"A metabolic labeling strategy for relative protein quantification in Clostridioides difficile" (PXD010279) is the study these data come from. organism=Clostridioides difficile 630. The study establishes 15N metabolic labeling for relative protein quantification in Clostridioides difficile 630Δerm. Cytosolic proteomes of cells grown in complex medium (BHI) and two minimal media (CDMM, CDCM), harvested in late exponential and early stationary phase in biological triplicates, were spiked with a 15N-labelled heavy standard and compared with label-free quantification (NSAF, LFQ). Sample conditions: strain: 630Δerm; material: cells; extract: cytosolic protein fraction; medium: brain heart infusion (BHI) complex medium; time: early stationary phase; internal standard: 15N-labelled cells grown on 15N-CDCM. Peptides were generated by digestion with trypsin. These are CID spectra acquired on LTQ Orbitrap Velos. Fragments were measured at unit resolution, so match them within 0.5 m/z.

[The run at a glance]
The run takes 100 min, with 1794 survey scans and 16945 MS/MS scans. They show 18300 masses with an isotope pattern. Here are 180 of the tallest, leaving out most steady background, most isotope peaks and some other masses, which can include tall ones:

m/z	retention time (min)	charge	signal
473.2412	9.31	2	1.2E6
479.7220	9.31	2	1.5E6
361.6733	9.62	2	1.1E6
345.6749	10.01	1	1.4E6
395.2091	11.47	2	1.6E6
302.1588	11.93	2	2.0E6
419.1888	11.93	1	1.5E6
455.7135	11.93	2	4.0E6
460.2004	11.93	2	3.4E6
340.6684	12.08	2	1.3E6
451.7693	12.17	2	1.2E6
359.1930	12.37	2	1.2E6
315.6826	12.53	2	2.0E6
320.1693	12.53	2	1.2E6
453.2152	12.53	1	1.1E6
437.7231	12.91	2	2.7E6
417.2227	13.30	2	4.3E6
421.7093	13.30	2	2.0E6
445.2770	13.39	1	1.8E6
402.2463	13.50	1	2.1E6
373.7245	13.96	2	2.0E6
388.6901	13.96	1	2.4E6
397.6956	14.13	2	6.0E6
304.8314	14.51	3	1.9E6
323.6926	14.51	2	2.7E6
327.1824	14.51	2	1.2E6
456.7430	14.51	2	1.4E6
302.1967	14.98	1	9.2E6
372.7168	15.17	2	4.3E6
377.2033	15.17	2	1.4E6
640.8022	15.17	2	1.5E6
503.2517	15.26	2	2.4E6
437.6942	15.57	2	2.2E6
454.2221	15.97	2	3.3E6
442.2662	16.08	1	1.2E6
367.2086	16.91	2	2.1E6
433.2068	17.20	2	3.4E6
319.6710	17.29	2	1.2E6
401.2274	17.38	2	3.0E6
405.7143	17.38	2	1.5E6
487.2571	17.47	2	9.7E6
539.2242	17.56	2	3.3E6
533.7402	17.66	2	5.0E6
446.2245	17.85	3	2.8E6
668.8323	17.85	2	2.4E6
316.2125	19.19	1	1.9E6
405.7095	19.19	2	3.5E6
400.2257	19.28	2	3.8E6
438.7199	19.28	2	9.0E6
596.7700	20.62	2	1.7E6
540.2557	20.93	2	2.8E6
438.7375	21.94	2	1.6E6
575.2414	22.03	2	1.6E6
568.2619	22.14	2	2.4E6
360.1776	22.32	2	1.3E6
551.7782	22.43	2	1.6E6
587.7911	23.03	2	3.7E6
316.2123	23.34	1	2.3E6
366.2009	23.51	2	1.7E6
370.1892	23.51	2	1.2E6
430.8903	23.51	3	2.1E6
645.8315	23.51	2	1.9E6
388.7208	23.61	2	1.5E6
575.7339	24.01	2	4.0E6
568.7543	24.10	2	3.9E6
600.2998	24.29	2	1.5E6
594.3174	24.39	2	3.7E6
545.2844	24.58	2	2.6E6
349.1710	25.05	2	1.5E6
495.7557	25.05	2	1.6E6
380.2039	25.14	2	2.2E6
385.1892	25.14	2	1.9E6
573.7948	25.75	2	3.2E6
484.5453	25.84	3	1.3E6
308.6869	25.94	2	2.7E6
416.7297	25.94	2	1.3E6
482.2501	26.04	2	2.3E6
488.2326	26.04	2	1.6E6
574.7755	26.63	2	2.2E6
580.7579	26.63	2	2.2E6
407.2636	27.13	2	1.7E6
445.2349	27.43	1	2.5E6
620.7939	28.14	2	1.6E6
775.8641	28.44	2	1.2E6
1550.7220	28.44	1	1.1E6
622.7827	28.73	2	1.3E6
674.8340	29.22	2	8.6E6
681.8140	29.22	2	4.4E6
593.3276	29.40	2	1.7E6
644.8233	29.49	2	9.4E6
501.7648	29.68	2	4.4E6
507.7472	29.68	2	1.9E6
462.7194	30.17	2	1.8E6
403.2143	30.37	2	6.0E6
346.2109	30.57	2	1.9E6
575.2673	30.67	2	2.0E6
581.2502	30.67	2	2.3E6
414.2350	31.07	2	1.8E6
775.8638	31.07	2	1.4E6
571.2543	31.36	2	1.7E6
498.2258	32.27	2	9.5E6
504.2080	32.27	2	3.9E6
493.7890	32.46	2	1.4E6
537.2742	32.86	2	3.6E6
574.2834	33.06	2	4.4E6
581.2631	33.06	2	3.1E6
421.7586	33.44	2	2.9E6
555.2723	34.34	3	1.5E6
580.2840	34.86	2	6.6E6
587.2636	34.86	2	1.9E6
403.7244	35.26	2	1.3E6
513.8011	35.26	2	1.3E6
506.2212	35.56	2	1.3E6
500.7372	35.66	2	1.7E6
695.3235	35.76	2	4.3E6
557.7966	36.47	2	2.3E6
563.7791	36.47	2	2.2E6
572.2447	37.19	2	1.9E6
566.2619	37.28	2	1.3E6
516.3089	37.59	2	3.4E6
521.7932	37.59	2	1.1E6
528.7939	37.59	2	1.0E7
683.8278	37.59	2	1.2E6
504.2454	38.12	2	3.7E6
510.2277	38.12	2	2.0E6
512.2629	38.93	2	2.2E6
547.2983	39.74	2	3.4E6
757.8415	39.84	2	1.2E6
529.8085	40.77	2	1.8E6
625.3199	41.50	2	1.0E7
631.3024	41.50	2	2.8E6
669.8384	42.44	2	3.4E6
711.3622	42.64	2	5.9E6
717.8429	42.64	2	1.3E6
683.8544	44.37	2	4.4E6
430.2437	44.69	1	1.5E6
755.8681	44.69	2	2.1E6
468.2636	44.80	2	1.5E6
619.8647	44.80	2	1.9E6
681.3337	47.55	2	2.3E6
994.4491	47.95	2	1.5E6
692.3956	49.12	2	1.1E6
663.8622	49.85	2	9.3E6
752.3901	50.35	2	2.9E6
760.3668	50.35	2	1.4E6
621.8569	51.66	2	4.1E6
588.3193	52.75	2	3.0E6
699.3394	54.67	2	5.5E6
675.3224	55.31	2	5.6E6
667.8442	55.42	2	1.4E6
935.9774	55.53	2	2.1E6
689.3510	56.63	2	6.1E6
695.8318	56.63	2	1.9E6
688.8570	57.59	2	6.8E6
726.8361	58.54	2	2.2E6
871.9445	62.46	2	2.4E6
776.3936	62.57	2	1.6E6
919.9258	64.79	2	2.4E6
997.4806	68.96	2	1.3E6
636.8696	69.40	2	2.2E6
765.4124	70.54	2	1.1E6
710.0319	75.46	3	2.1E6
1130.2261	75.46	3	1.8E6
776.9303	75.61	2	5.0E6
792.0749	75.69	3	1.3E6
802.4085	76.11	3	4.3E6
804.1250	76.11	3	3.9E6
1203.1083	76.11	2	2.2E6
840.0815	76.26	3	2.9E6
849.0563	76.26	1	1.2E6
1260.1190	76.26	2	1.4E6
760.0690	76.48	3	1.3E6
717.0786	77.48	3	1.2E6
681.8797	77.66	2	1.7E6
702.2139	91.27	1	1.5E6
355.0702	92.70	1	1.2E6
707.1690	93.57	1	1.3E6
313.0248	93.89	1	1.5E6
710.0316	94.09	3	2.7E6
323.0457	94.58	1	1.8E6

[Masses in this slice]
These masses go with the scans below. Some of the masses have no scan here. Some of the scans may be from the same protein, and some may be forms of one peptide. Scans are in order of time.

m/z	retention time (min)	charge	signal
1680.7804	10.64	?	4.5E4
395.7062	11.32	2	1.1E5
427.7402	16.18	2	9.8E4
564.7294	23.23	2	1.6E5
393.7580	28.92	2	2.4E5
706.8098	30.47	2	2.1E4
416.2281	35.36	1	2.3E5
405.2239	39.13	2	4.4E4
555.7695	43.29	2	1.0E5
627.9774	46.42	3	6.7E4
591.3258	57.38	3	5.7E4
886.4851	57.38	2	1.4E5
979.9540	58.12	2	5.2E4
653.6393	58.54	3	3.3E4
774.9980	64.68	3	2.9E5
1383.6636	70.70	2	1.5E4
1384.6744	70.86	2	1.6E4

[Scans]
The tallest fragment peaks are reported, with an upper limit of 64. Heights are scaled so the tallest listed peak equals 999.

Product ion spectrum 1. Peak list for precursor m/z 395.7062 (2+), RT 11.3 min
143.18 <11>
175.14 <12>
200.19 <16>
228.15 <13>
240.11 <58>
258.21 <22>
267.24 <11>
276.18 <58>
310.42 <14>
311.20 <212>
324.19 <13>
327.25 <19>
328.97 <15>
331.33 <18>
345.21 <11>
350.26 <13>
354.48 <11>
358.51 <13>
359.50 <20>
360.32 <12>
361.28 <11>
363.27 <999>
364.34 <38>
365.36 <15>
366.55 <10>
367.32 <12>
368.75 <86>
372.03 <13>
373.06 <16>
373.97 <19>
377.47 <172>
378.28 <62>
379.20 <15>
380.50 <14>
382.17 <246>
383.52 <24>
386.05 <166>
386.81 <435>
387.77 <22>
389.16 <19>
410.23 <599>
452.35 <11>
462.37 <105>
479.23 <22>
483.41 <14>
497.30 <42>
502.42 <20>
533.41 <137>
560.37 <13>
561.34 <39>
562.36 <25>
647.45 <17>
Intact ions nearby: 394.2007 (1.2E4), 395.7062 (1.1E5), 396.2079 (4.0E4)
Ranking:
  EQAVSTR (0.99)
Protein: Methionine--tRNA ligase (metG, Q181D9)
Identified fragments: y3 363.27 | b4-H2O 410.23 | prec-H2O++ 386.81 | b3-H2O 311.20 | y5 533.41 | y4 462.37 | y2 276.18 | b2-H2O 240.11 | b5-H2O 497.30 | y3 13C 364.34

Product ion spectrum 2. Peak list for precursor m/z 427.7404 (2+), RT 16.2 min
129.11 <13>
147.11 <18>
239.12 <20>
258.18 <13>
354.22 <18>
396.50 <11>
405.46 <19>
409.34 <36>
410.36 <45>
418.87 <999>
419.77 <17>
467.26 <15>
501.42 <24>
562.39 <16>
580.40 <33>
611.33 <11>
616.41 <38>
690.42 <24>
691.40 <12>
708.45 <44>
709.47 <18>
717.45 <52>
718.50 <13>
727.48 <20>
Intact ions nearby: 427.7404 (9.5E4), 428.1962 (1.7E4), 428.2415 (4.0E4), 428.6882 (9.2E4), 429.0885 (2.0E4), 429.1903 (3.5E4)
Ranking:
  HTDIIQK (0.99)
Protein: Methionine--tRNA ligase (metG, Q181D9)
Identified fragments: prec-H2O++ 418.87 | y6 717.45 | b6 708.45 | y5 616.41 | b5 580.40 | b6-H2O 690.42 | y4 501.42 | y1 147.11 | b6 13C 709.47 | b4 467.26 | y6 13C 718.50

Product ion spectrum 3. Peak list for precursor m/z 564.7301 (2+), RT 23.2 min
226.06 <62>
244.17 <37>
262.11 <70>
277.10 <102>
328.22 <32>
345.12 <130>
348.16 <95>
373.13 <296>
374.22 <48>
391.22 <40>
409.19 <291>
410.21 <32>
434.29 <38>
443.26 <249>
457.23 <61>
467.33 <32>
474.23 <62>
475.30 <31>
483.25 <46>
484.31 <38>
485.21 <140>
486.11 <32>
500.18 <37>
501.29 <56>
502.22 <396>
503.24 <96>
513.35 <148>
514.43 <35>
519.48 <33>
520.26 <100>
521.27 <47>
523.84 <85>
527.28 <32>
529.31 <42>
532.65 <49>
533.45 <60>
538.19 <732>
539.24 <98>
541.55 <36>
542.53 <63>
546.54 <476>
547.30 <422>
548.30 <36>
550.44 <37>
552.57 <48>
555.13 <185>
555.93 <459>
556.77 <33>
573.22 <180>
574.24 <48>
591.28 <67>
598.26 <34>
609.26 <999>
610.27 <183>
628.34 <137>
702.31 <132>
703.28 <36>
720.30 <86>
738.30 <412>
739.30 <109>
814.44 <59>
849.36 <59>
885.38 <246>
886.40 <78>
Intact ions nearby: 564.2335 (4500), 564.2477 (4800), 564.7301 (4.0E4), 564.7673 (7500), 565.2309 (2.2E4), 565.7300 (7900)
Ranking:
  ENFEAEM[Oxidation]DK (0.99)
Protein: Methionine--tRNA ligase (metG, Q181D9)
Identified fragments: y5 609.26 | y4 538.19 | prec-H2O++ 555.93 | y6 738.30 | b4-H2O 502.22 | b3-H2O 373.13 | y3 409.19 | y7++ 443.26 | y7 885.38 | y5 13C 610.27 | b5-H2O 573.22 | b6-H2O 702.31 | y6 13C 739.30 | b4 or y4-H2O 520.26 | y4 13C 539.24 | b4-H2O 13C 503.24 | b6 720.30 | y7 13C 886.40 | y2 262.11 | b2-H2O 226.06 | b7-H2O 849.36 | y8++ 500.18 | y3 13C 410.21

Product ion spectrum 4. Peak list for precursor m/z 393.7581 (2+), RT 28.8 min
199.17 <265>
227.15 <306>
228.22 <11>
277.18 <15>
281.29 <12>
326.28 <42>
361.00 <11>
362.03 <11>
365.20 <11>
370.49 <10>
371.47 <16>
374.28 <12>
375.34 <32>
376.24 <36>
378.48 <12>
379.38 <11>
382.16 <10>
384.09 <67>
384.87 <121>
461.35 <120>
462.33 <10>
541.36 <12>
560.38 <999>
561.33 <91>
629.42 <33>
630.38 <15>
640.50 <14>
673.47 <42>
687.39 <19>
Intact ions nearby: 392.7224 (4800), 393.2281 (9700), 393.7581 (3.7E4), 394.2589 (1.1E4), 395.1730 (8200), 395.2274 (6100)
Ranking:
  LLVSQVK (0.98)
Protein: Methionine--tRNA ligase (metG, Q181D9)
Identified fragments: y5 560.38 | b2 227.15 | a2 199.17 | prec-H2O++ 384.87 | y4 461.35 | y5 13C 561.33 | y6 673.47 | b3 326.28 | y4 13C 462.33

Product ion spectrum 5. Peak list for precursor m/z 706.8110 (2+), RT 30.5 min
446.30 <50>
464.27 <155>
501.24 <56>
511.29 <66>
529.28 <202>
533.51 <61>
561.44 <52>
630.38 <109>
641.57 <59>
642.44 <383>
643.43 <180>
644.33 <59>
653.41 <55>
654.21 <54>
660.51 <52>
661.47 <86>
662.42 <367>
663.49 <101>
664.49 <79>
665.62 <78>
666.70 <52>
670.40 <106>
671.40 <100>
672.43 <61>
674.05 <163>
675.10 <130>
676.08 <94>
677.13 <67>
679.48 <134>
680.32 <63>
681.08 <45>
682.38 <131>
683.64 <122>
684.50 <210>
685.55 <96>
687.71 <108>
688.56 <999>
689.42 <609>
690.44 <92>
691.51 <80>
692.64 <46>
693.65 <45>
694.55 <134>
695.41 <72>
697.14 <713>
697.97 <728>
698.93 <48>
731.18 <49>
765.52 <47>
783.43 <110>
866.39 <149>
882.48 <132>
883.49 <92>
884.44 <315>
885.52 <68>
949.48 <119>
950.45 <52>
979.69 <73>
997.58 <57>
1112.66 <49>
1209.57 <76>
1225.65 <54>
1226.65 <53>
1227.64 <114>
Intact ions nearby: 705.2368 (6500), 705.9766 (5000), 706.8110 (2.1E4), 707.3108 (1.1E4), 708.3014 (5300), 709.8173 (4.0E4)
Ranking:
  GQDDITTW[Dioxidation]ESTK (0.90)
Protein: Methionine--tRNA ligase (metG, Q181D9)
Identified fragments: prec-H2O++ 697.97 | y7 884.44 | b5 529.28 | y4 464.27 | y7-H2O 866.39 | y5 682.38 | b8 949.48 | y10 1227.64 | y6 783.43 | b6 630.38 | y10-H2O 1209.57 | y7 13C 885.52 | b5-H2O 511.29 | y8 997.58 | a5 501.24 | b8 13C 950.45 | y4-H2O 446.30 | y9 1112.66

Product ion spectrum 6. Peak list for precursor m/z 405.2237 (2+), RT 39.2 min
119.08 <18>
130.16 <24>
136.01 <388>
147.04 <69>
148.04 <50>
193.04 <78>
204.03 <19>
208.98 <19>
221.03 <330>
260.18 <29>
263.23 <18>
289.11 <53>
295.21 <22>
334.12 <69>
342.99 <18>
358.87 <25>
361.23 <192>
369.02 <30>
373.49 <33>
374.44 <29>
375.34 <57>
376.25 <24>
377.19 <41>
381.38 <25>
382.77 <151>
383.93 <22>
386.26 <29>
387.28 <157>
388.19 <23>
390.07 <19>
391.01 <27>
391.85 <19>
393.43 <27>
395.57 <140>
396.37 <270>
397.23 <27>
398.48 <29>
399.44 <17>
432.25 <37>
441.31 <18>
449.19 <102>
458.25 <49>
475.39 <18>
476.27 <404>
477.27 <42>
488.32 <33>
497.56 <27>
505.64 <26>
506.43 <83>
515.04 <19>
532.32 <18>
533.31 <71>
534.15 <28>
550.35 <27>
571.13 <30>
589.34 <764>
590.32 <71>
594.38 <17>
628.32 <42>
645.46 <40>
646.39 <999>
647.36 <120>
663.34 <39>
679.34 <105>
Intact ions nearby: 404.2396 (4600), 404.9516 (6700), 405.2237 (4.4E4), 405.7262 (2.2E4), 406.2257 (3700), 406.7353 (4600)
Ranking:
  YGIDTLK (0.99)
Protein: Methionine--tRNA ligase (metG, Q181D9)
Identified fragments: y6 646.39 | y5 589.34 | y4 476.27 | b2 221.03 | prec-H2O++ 396.37 | y3 361.23 | y6 13C 647.36 | b4 449.19 | a2 193.04 | y5 13C 590.32 | y1 147.04 | b3 334.12 | y4-H2O 458.25 | y4 13C 477.27 | y6-H2O 628.32 | b6 663.34 | y2 260.18 | b5 550.35 | y1-NH3 130.16

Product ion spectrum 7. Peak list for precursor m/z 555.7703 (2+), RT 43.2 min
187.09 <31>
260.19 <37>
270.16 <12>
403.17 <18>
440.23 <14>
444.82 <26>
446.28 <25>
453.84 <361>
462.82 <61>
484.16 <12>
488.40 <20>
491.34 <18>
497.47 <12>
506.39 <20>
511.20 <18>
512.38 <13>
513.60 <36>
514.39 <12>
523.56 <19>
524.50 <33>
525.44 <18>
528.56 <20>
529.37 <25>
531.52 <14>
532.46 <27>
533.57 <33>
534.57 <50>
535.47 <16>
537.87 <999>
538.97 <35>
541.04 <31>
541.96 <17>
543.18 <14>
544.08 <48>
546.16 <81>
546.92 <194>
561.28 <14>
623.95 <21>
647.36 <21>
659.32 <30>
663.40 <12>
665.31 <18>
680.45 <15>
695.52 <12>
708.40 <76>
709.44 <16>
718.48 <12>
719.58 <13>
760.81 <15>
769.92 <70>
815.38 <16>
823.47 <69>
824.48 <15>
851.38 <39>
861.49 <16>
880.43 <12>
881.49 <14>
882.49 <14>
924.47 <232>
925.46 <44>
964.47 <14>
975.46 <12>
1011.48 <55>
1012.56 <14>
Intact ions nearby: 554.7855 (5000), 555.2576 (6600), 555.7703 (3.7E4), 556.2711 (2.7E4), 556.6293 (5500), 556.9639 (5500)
Ranking:
  VSTDFDADLK (0.99)
Protein: Methionine--tRNA ligase (metG, Q181D9)
Identified fragments: y8-H2O++ 453.84 | y8 924.47 | prec-H2O++ 546.92 | y8++ 462.82 | y9 1011.48 | y8 13C 925.46 | b8 851.38 | b2 187.09 | y4 446.28 | b6-H2O 647.36 | y9++ 506.39 | y9 13C 1012.56

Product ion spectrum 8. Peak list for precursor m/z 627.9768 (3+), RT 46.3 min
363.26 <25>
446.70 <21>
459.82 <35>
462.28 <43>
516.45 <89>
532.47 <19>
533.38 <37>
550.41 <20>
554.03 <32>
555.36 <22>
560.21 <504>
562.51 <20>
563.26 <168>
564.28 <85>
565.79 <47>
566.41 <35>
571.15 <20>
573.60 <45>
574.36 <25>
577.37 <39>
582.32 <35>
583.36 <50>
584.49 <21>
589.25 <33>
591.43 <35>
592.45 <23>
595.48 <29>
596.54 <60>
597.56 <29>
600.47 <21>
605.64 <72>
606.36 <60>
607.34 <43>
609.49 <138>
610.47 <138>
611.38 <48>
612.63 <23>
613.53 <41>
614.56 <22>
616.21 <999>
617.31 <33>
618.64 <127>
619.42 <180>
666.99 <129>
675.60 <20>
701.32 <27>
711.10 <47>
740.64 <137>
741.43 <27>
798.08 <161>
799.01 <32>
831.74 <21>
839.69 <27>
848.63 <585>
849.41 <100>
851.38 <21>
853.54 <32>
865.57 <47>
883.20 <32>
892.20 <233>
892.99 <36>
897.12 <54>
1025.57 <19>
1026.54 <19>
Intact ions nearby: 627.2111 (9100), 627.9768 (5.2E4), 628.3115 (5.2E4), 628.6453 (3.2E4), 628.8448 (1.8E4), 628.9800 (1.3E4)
Relative to scan 7, this peptide measures about 771.38 Da heavier. Recurring here: that scan's b8. Shifted by that mass, divided by the ion's charge: that scan's y8++ to 848.63 (y15++ here), y9++ to 892.20 (y16++ here).
Ranking:
  VSTDFDADLKEQAVSTR (0.99)
Protein: Methionine--tRNA ligase (metG, Q181D9)
Identified fragments: y15++ 848.63 | y15-H2O+++ 560.21 | y16++ 892.20 | y14++ 798.08 | y11++ 609.49 | y13++ 740.64 | y12++ 666.99 | y9++ 516.45 | y4 462.28 | y5 533.38 | y8++ 459.82 | y3 363.26 | b8 851.38

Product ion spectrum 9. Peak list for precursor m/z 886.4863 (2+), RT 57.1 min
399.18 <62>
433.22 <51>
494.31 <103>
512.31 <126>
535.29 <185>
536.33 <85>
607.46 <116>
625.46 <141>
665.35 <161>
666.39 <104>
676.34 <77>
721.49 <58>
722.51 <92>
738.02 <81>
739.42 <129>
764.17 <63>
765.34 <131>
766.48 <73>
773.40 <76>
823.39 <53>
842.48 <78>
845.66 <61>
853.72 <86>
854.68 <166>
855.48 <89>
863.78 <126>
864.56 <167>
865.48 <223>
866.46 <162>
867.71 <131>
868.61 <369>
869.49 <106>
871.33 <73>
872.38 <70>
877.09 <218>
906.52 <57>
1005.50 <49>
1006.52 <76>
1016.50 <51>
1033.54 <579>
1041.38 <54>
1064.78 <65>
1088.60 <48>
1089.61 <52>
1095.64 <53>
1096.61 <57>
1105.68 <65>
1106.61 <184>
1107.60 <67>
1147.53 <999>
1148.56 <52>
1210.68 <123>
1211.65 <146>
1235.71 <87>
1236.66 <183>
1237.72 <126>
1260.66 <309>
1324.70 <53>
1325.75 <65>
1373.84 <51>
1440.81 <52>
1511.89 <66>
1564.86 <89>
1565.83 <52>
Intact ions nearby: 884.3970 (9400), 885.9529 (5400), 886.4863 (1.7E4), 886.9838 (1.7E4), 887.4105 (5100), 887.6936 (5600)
Ranking:
  IIATLINPIM[Oxidation]NETANK (0.99)
Protein: Methionine--tRNA ligase (metG, Q181D9)
Identified fragments: y10 1147.53 | y9 1033.54 | y11 1260.66 | b6 625.46 | b7 739.42 | b5 512.31 | b11 1210.68 | b6-H2O 607.46 | b5-H2O 494.31 | b7-NH3 722.51 | y13++ 738.02 | y6 676.34 | y14++ 773.40 | b14 1511.89 | b4 399.18 | b7-H2O 721.49 | b10 1096.61 | y7 823.39 | b13 1440.81 | y10 13C 1148.56 | y12 1373.84 | y4 433.22 | y9-NH3 1016.50

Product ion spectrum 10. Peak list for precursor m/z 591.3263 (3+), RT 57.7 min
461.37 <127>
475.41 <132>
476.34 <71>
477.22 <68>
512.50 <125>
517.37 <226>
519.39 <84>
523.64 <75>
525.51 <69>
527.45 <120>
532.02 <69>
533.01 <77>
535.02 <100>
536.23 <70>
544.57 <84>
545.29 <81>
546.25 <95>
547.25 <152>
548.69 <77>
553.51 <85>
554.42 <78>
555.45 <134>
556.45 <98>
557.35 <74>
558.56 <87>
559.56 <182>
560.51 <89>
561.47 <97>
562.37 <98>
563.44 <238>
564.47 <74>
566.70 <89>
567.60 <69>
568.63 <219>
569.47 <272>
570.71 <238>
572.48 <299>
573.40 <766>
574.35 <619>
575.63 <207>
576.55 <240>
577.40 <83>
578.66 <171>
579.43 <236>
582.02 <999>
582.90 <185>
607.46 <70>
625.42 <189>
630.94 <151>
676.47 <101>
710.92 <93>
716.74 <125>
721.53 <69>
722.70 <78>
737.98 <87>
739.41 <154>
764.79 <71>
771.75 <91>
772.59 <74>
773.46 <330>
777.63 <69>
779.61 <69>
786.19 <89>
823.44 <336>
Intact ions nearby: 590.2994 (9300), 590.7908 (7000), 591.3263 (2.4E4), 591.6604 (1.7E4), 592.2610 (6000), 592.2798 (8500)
Same neutral mass as scan 9, in a different charge state. Recurring here: that scan's b5, b6, b7, y6, y7, y13++ and y14++.
Ranking:
  IIATLINPIM[Oxidation]NETANK (0.99)
Protein: Methionine--tRNA ligase (metG, Q181D9)
Identified fragments: y7 823.44 | y14++ 773.46 | y9++ 517.37 | b6 625.42 | b7 739.41 | y11++ 630.94 | b9++ 475.41 | b5 512.50 | y6 676.47 | y5 562.37 | y13++ 737.98 | b6-H2O 607.46

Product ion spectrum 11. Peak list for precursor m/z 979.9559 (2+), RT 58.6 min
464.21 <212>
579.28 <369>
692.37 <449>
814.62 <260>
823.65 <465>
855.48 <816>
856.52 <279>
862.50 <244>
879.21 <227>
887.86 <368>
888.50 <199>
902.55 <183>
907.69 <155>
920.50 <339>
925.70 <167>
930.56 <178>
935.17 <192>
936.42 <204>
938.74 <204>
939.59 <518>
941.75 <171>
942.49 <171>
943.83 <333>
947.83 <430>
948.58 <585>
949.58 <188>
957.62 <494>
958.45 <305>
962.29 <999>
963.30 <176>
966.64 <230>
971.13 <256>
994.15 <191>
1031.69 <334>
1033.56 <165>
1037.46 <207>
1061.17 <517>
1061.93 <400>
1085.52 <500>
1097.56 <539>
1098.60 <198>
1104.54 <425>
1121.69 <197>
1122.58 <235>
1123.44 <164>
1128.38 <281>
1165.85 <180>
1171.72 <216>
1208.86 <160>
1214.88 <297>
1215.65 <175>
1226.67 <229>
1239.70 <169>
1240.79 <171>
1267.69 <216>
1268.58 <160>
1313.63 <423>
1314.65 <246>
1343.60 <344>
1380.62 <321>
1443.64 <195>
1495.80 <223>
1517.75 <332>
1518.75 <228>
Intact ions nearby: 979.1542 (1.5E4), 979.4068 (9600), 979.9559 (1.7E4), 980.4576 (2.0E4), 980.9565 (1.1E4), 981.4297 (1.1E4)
Ranking:
  AIEQGM[Oxidation]SEIEYLDGM[Oxidation]IK (0.99)
Protein: Methionine--tRNA ligase (metG, Q181D9)
Identified fragments: y7 855.48 | y9 1097.56 | y14++ 823.65 | y6 692.37 | b10 1104.54 | y11 1313.63 | y5 579.28 | y15++ 887.86 | y13 1517.75 | b12 1380.62 | y7 13C 856.52 | prec-H2O++ 971.13 | y11 13C 1314.65 | b8 862.50 | y10 1226.67 | y13 13C 1518.75 | b13 1495.80 | b11 1267.69 | y4 464.21 | y9 13C 1098.60 | y12-NH3 1443.64 | b11 13C 1268.58

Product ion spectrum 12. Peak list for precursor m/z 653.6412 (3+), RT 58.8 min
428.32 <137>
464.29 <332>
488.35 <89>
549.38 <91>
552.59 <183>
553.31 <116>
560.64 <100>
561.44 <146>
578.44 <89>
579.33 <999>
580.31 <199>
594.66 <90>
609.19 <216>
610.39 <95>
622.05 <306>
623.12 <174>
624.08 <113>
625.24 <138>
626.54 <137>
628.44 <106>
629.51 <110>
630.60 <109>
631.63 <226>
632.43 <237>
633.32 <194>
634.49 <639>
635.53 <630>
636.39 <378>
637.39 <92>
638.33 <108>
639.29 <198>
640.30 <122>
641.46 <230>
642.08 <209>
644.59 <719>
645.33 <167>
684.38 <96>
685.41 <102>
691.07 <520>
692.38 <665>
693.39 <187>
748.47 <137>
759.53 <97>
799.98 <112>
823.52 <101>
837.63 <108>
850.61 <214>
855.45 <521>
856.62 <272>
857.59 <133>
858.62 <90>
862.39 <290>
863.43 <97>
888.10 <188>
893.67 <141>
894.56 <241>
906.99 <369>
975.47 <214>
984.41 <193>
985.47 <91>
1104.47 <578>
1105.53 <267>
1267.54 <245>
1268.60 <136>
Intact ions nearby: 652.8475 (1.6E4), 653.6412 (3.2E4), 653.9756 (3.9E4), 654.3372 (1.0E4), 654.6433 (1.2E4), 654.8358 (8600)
The same neutral mass as scan 11, in a different charge state and at about the same time. Shared peaks include scan 11's b10, b11, y4, y5, y6, y7, y14++ and y15++.
Ranking:
  AIEQGM[Oxidation]SEIEYLDGM[Oxidation]IK (0.99)
Protein: Methionine--tRNA ligase (metG, Q181D9)
Identified fragments: y5 579.33 | y6 692.38 | b11++ 634.49 | b10 1104.47 | y7 855.45 | b12++ 691.07 | b16++ 906.99 | y4 464.29 | b8 862.39 | y7 13C 856.62 | b10 13C 1105.53 | b11 1267.54 | b9 975.47 | b15++ 850.61 | y5 13C 580.31 | y8 984.41 | y15++ 888.10 | y6 13C 693.39 | y7++ 428.32 | b13++ 748.47 | b11 13C 1268.60 | y14++ 823.52 | y13++ 759.53 | b8 13C 863.43 | y8 13C 985.47 | y9++ 549.38 | b9++ 488.35

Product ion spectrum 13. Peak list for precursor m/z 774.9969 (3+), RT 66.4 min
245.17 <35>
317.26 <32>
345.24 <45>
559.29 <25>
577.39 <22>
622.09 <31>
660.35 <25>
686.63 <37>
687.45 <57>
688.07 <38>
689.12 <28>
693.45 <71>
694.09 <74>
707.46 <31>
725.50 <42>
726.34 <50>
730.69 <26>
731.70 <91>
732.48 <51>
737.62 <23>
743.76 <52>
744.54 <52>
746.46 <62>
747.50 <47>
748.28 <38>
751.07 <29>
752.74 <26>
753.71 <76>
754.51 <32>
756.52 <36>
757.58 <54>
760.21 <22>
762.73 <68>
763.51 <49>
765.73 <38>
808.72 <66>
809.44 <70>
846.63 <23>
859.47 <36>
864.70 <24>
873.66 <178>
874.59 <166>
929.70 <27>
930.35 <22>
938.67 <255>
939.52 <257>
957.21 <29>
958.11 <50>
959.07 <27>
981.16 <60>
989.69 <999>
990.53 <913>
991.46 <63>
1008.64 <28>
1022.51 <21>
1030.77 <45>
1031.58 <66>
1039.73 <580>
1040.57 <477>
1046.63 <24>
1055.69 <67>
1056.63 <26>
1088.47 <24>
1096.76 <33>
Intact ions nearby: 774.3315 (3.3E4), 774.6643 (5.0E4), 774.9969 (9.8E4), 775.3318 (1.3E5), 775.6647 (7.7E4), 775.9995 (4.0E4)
Ranking: not identified

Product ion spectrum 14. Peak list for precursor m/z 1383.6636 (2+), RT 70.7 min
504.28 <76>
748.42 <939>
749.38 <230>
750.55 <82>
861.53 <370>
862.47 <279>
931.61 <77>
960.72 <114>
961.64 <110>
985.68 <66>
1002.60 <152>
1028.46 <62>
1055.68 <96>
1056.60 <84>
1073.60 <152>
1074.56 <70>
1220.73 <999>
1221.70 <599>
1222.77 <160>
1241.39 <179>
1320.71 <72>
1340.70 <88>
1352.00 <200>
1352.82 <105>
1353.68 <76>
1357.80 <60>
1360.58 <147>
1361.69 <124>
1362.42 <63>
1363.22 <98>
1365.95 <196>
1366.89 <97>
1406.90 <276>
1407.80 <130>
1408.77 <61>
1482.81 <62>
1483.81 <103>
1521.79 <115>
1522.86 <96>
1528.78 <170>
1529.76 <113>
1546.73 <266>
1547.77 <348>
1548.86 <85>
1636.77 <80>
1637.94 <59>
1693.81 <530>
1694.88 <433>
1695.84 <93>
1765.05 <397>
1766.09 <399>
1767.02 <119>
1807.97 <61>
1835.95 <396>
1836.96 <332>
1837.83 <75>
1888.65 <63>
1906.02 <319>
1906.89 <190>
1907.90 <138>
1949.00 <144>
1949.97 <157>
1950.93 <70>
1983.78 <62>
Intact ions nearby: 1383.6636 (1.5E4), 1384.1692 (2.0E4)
Ranking:
  GVESQGM[Oxidation]ILAAGDDGEPYVLPFTQGAK (0.99)
Protein: Methionine--tRNA ligase (metG, Q181D9)
Identified fragments: y11 1220.73 | y7 748.42 | y11 13C 1221.70 | y16 1693.81 | y16 13C 1694.88 | y17 13C 1766.09 | y17 1765.05 | y18 1835.95 | y8 861.53 | y18 13C 1836.96 | b19 1906.02 | y13 1406.90 | b16 1546.73 | y7 13C 749.38 | b19 13C 1906.89 | y24++ 1241.39 | b16-H2O 1528.78 | y19 13C 1949.97 | b10 1002.60 | b11 1073.60 | b14 1360.58 | y19 1949.00 | y13 13C 1407.80 | b14 13C 1361.69 | y14 1521.79 | y9 960.72 | b16-H2O 13C 1529.76 | b11-H2O 1055.68 | y14 13C 1522.86 | y15 1636.77 | b9 931.61 | y5 504.28 | b11 13C 1074.56 | b10-NH3 985.68 | y15 13C 1637.94

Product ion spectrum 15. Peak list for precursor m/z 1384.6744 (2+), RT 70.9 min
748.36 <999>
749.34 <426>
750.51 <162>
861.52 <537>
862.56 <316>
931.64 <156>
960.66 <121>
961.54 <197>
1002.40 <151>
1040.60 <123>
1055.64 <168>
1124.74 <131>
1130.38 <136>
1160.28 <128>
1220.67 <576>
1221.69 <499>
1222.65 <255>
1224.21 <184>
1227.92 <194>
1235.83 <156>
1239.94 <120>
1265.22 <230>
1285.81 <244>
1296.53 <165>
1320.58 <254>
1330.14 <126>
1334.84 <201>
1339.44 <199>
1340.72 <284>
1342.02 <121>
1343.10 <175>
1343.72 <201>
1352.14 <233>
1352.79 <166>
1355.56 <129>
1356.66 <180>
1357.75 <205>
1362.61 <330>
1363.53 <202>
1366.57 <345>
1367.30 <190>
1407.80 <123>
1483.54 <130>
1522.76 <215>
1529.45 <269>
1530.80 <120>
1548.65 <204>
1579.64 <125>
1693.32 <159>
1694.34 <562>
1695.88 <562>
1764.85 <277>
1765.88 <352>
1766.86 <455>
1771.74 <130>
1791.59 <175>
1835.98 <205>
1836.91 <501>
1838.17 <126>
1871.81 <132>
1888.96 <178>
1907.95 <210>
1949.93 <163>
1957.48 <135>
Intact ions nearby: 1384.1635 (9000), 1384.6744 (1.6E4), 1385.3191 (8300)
Ranking:
  GVESQGM[Oxidation]ILAAGDDGEPYVLPFTQ[Deamidated]GAK selected as M+1 (0.80)
Protein: Methionine--tRNA ligase (metG, Q181D9), if the peptide is right
Identified fragments: y18 1836.91 | y11 1221.69 | y17 13C 1766.86 | y17 1765.88 | y11 13C 1222.65 | y14 1522.76 | y9 961.54 | b19-NH3 1888.96 | b11-H2O 1055.64 | y19 1949.93 | b9 931.64 | b10 1002.40 | y10 1124.74 | y13 1407.80

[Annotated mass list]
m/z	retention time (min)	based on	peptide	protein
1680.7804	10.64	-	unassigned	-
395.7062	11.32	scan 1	EQAVSTR	metG
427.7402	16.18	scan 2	HTDIIQK	metG
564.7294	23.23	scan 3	ENFEAEM[Oxidation]DK	metG
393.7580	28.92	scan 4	LLVSQVK	metG
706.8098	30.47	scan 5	GQDDITTW[Dioxidation]ESTK	metG
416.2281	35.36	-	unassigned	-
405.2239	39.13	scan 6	YGIDTLK	metG
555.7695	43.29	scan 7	VSTDFDADLK	metG
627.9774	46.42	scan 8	VSTDFDADLKEQAVSTR	metG
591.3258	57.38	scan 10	IIATLINPIM[Oxidation]NETANK	metG
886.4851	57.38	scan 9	IIATLINPIM[Oxidation]NETANK	metG
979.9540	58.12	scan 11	AIEQGM[Oxidation]SEIEYLDGM[Oxidation]IK	metG
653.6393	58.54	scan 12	AIEQGM[Oxidation]SEIEYLDGM[Oxidation]IK	metG
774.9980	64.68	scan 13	unassigned	-
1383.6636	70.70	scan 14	GVESQGM[Oxidation]ILAAGDDGEPYVLPFTQGAK	metG
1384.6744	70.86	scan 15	GVESQGM[Oxidation]ILAAGDDGEPYVLPFTQ[Deamidated]GAK selected as M+1 (uncertain)	metG, if the peptide is right

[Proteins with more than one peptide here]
- Scans 1, 2, 3, 4, 5, 6, 7, 8, 9, 10, 11, 12 and 14: 11 peptides of Methionine--tRNA ligase (metG, Q181D9). These scans cover residues 61-77, 101-107, 316-322, 378-403, 455-470, 479-490, 568-574 and 613-639 of its 645 residues. Scan 15 may belong here too.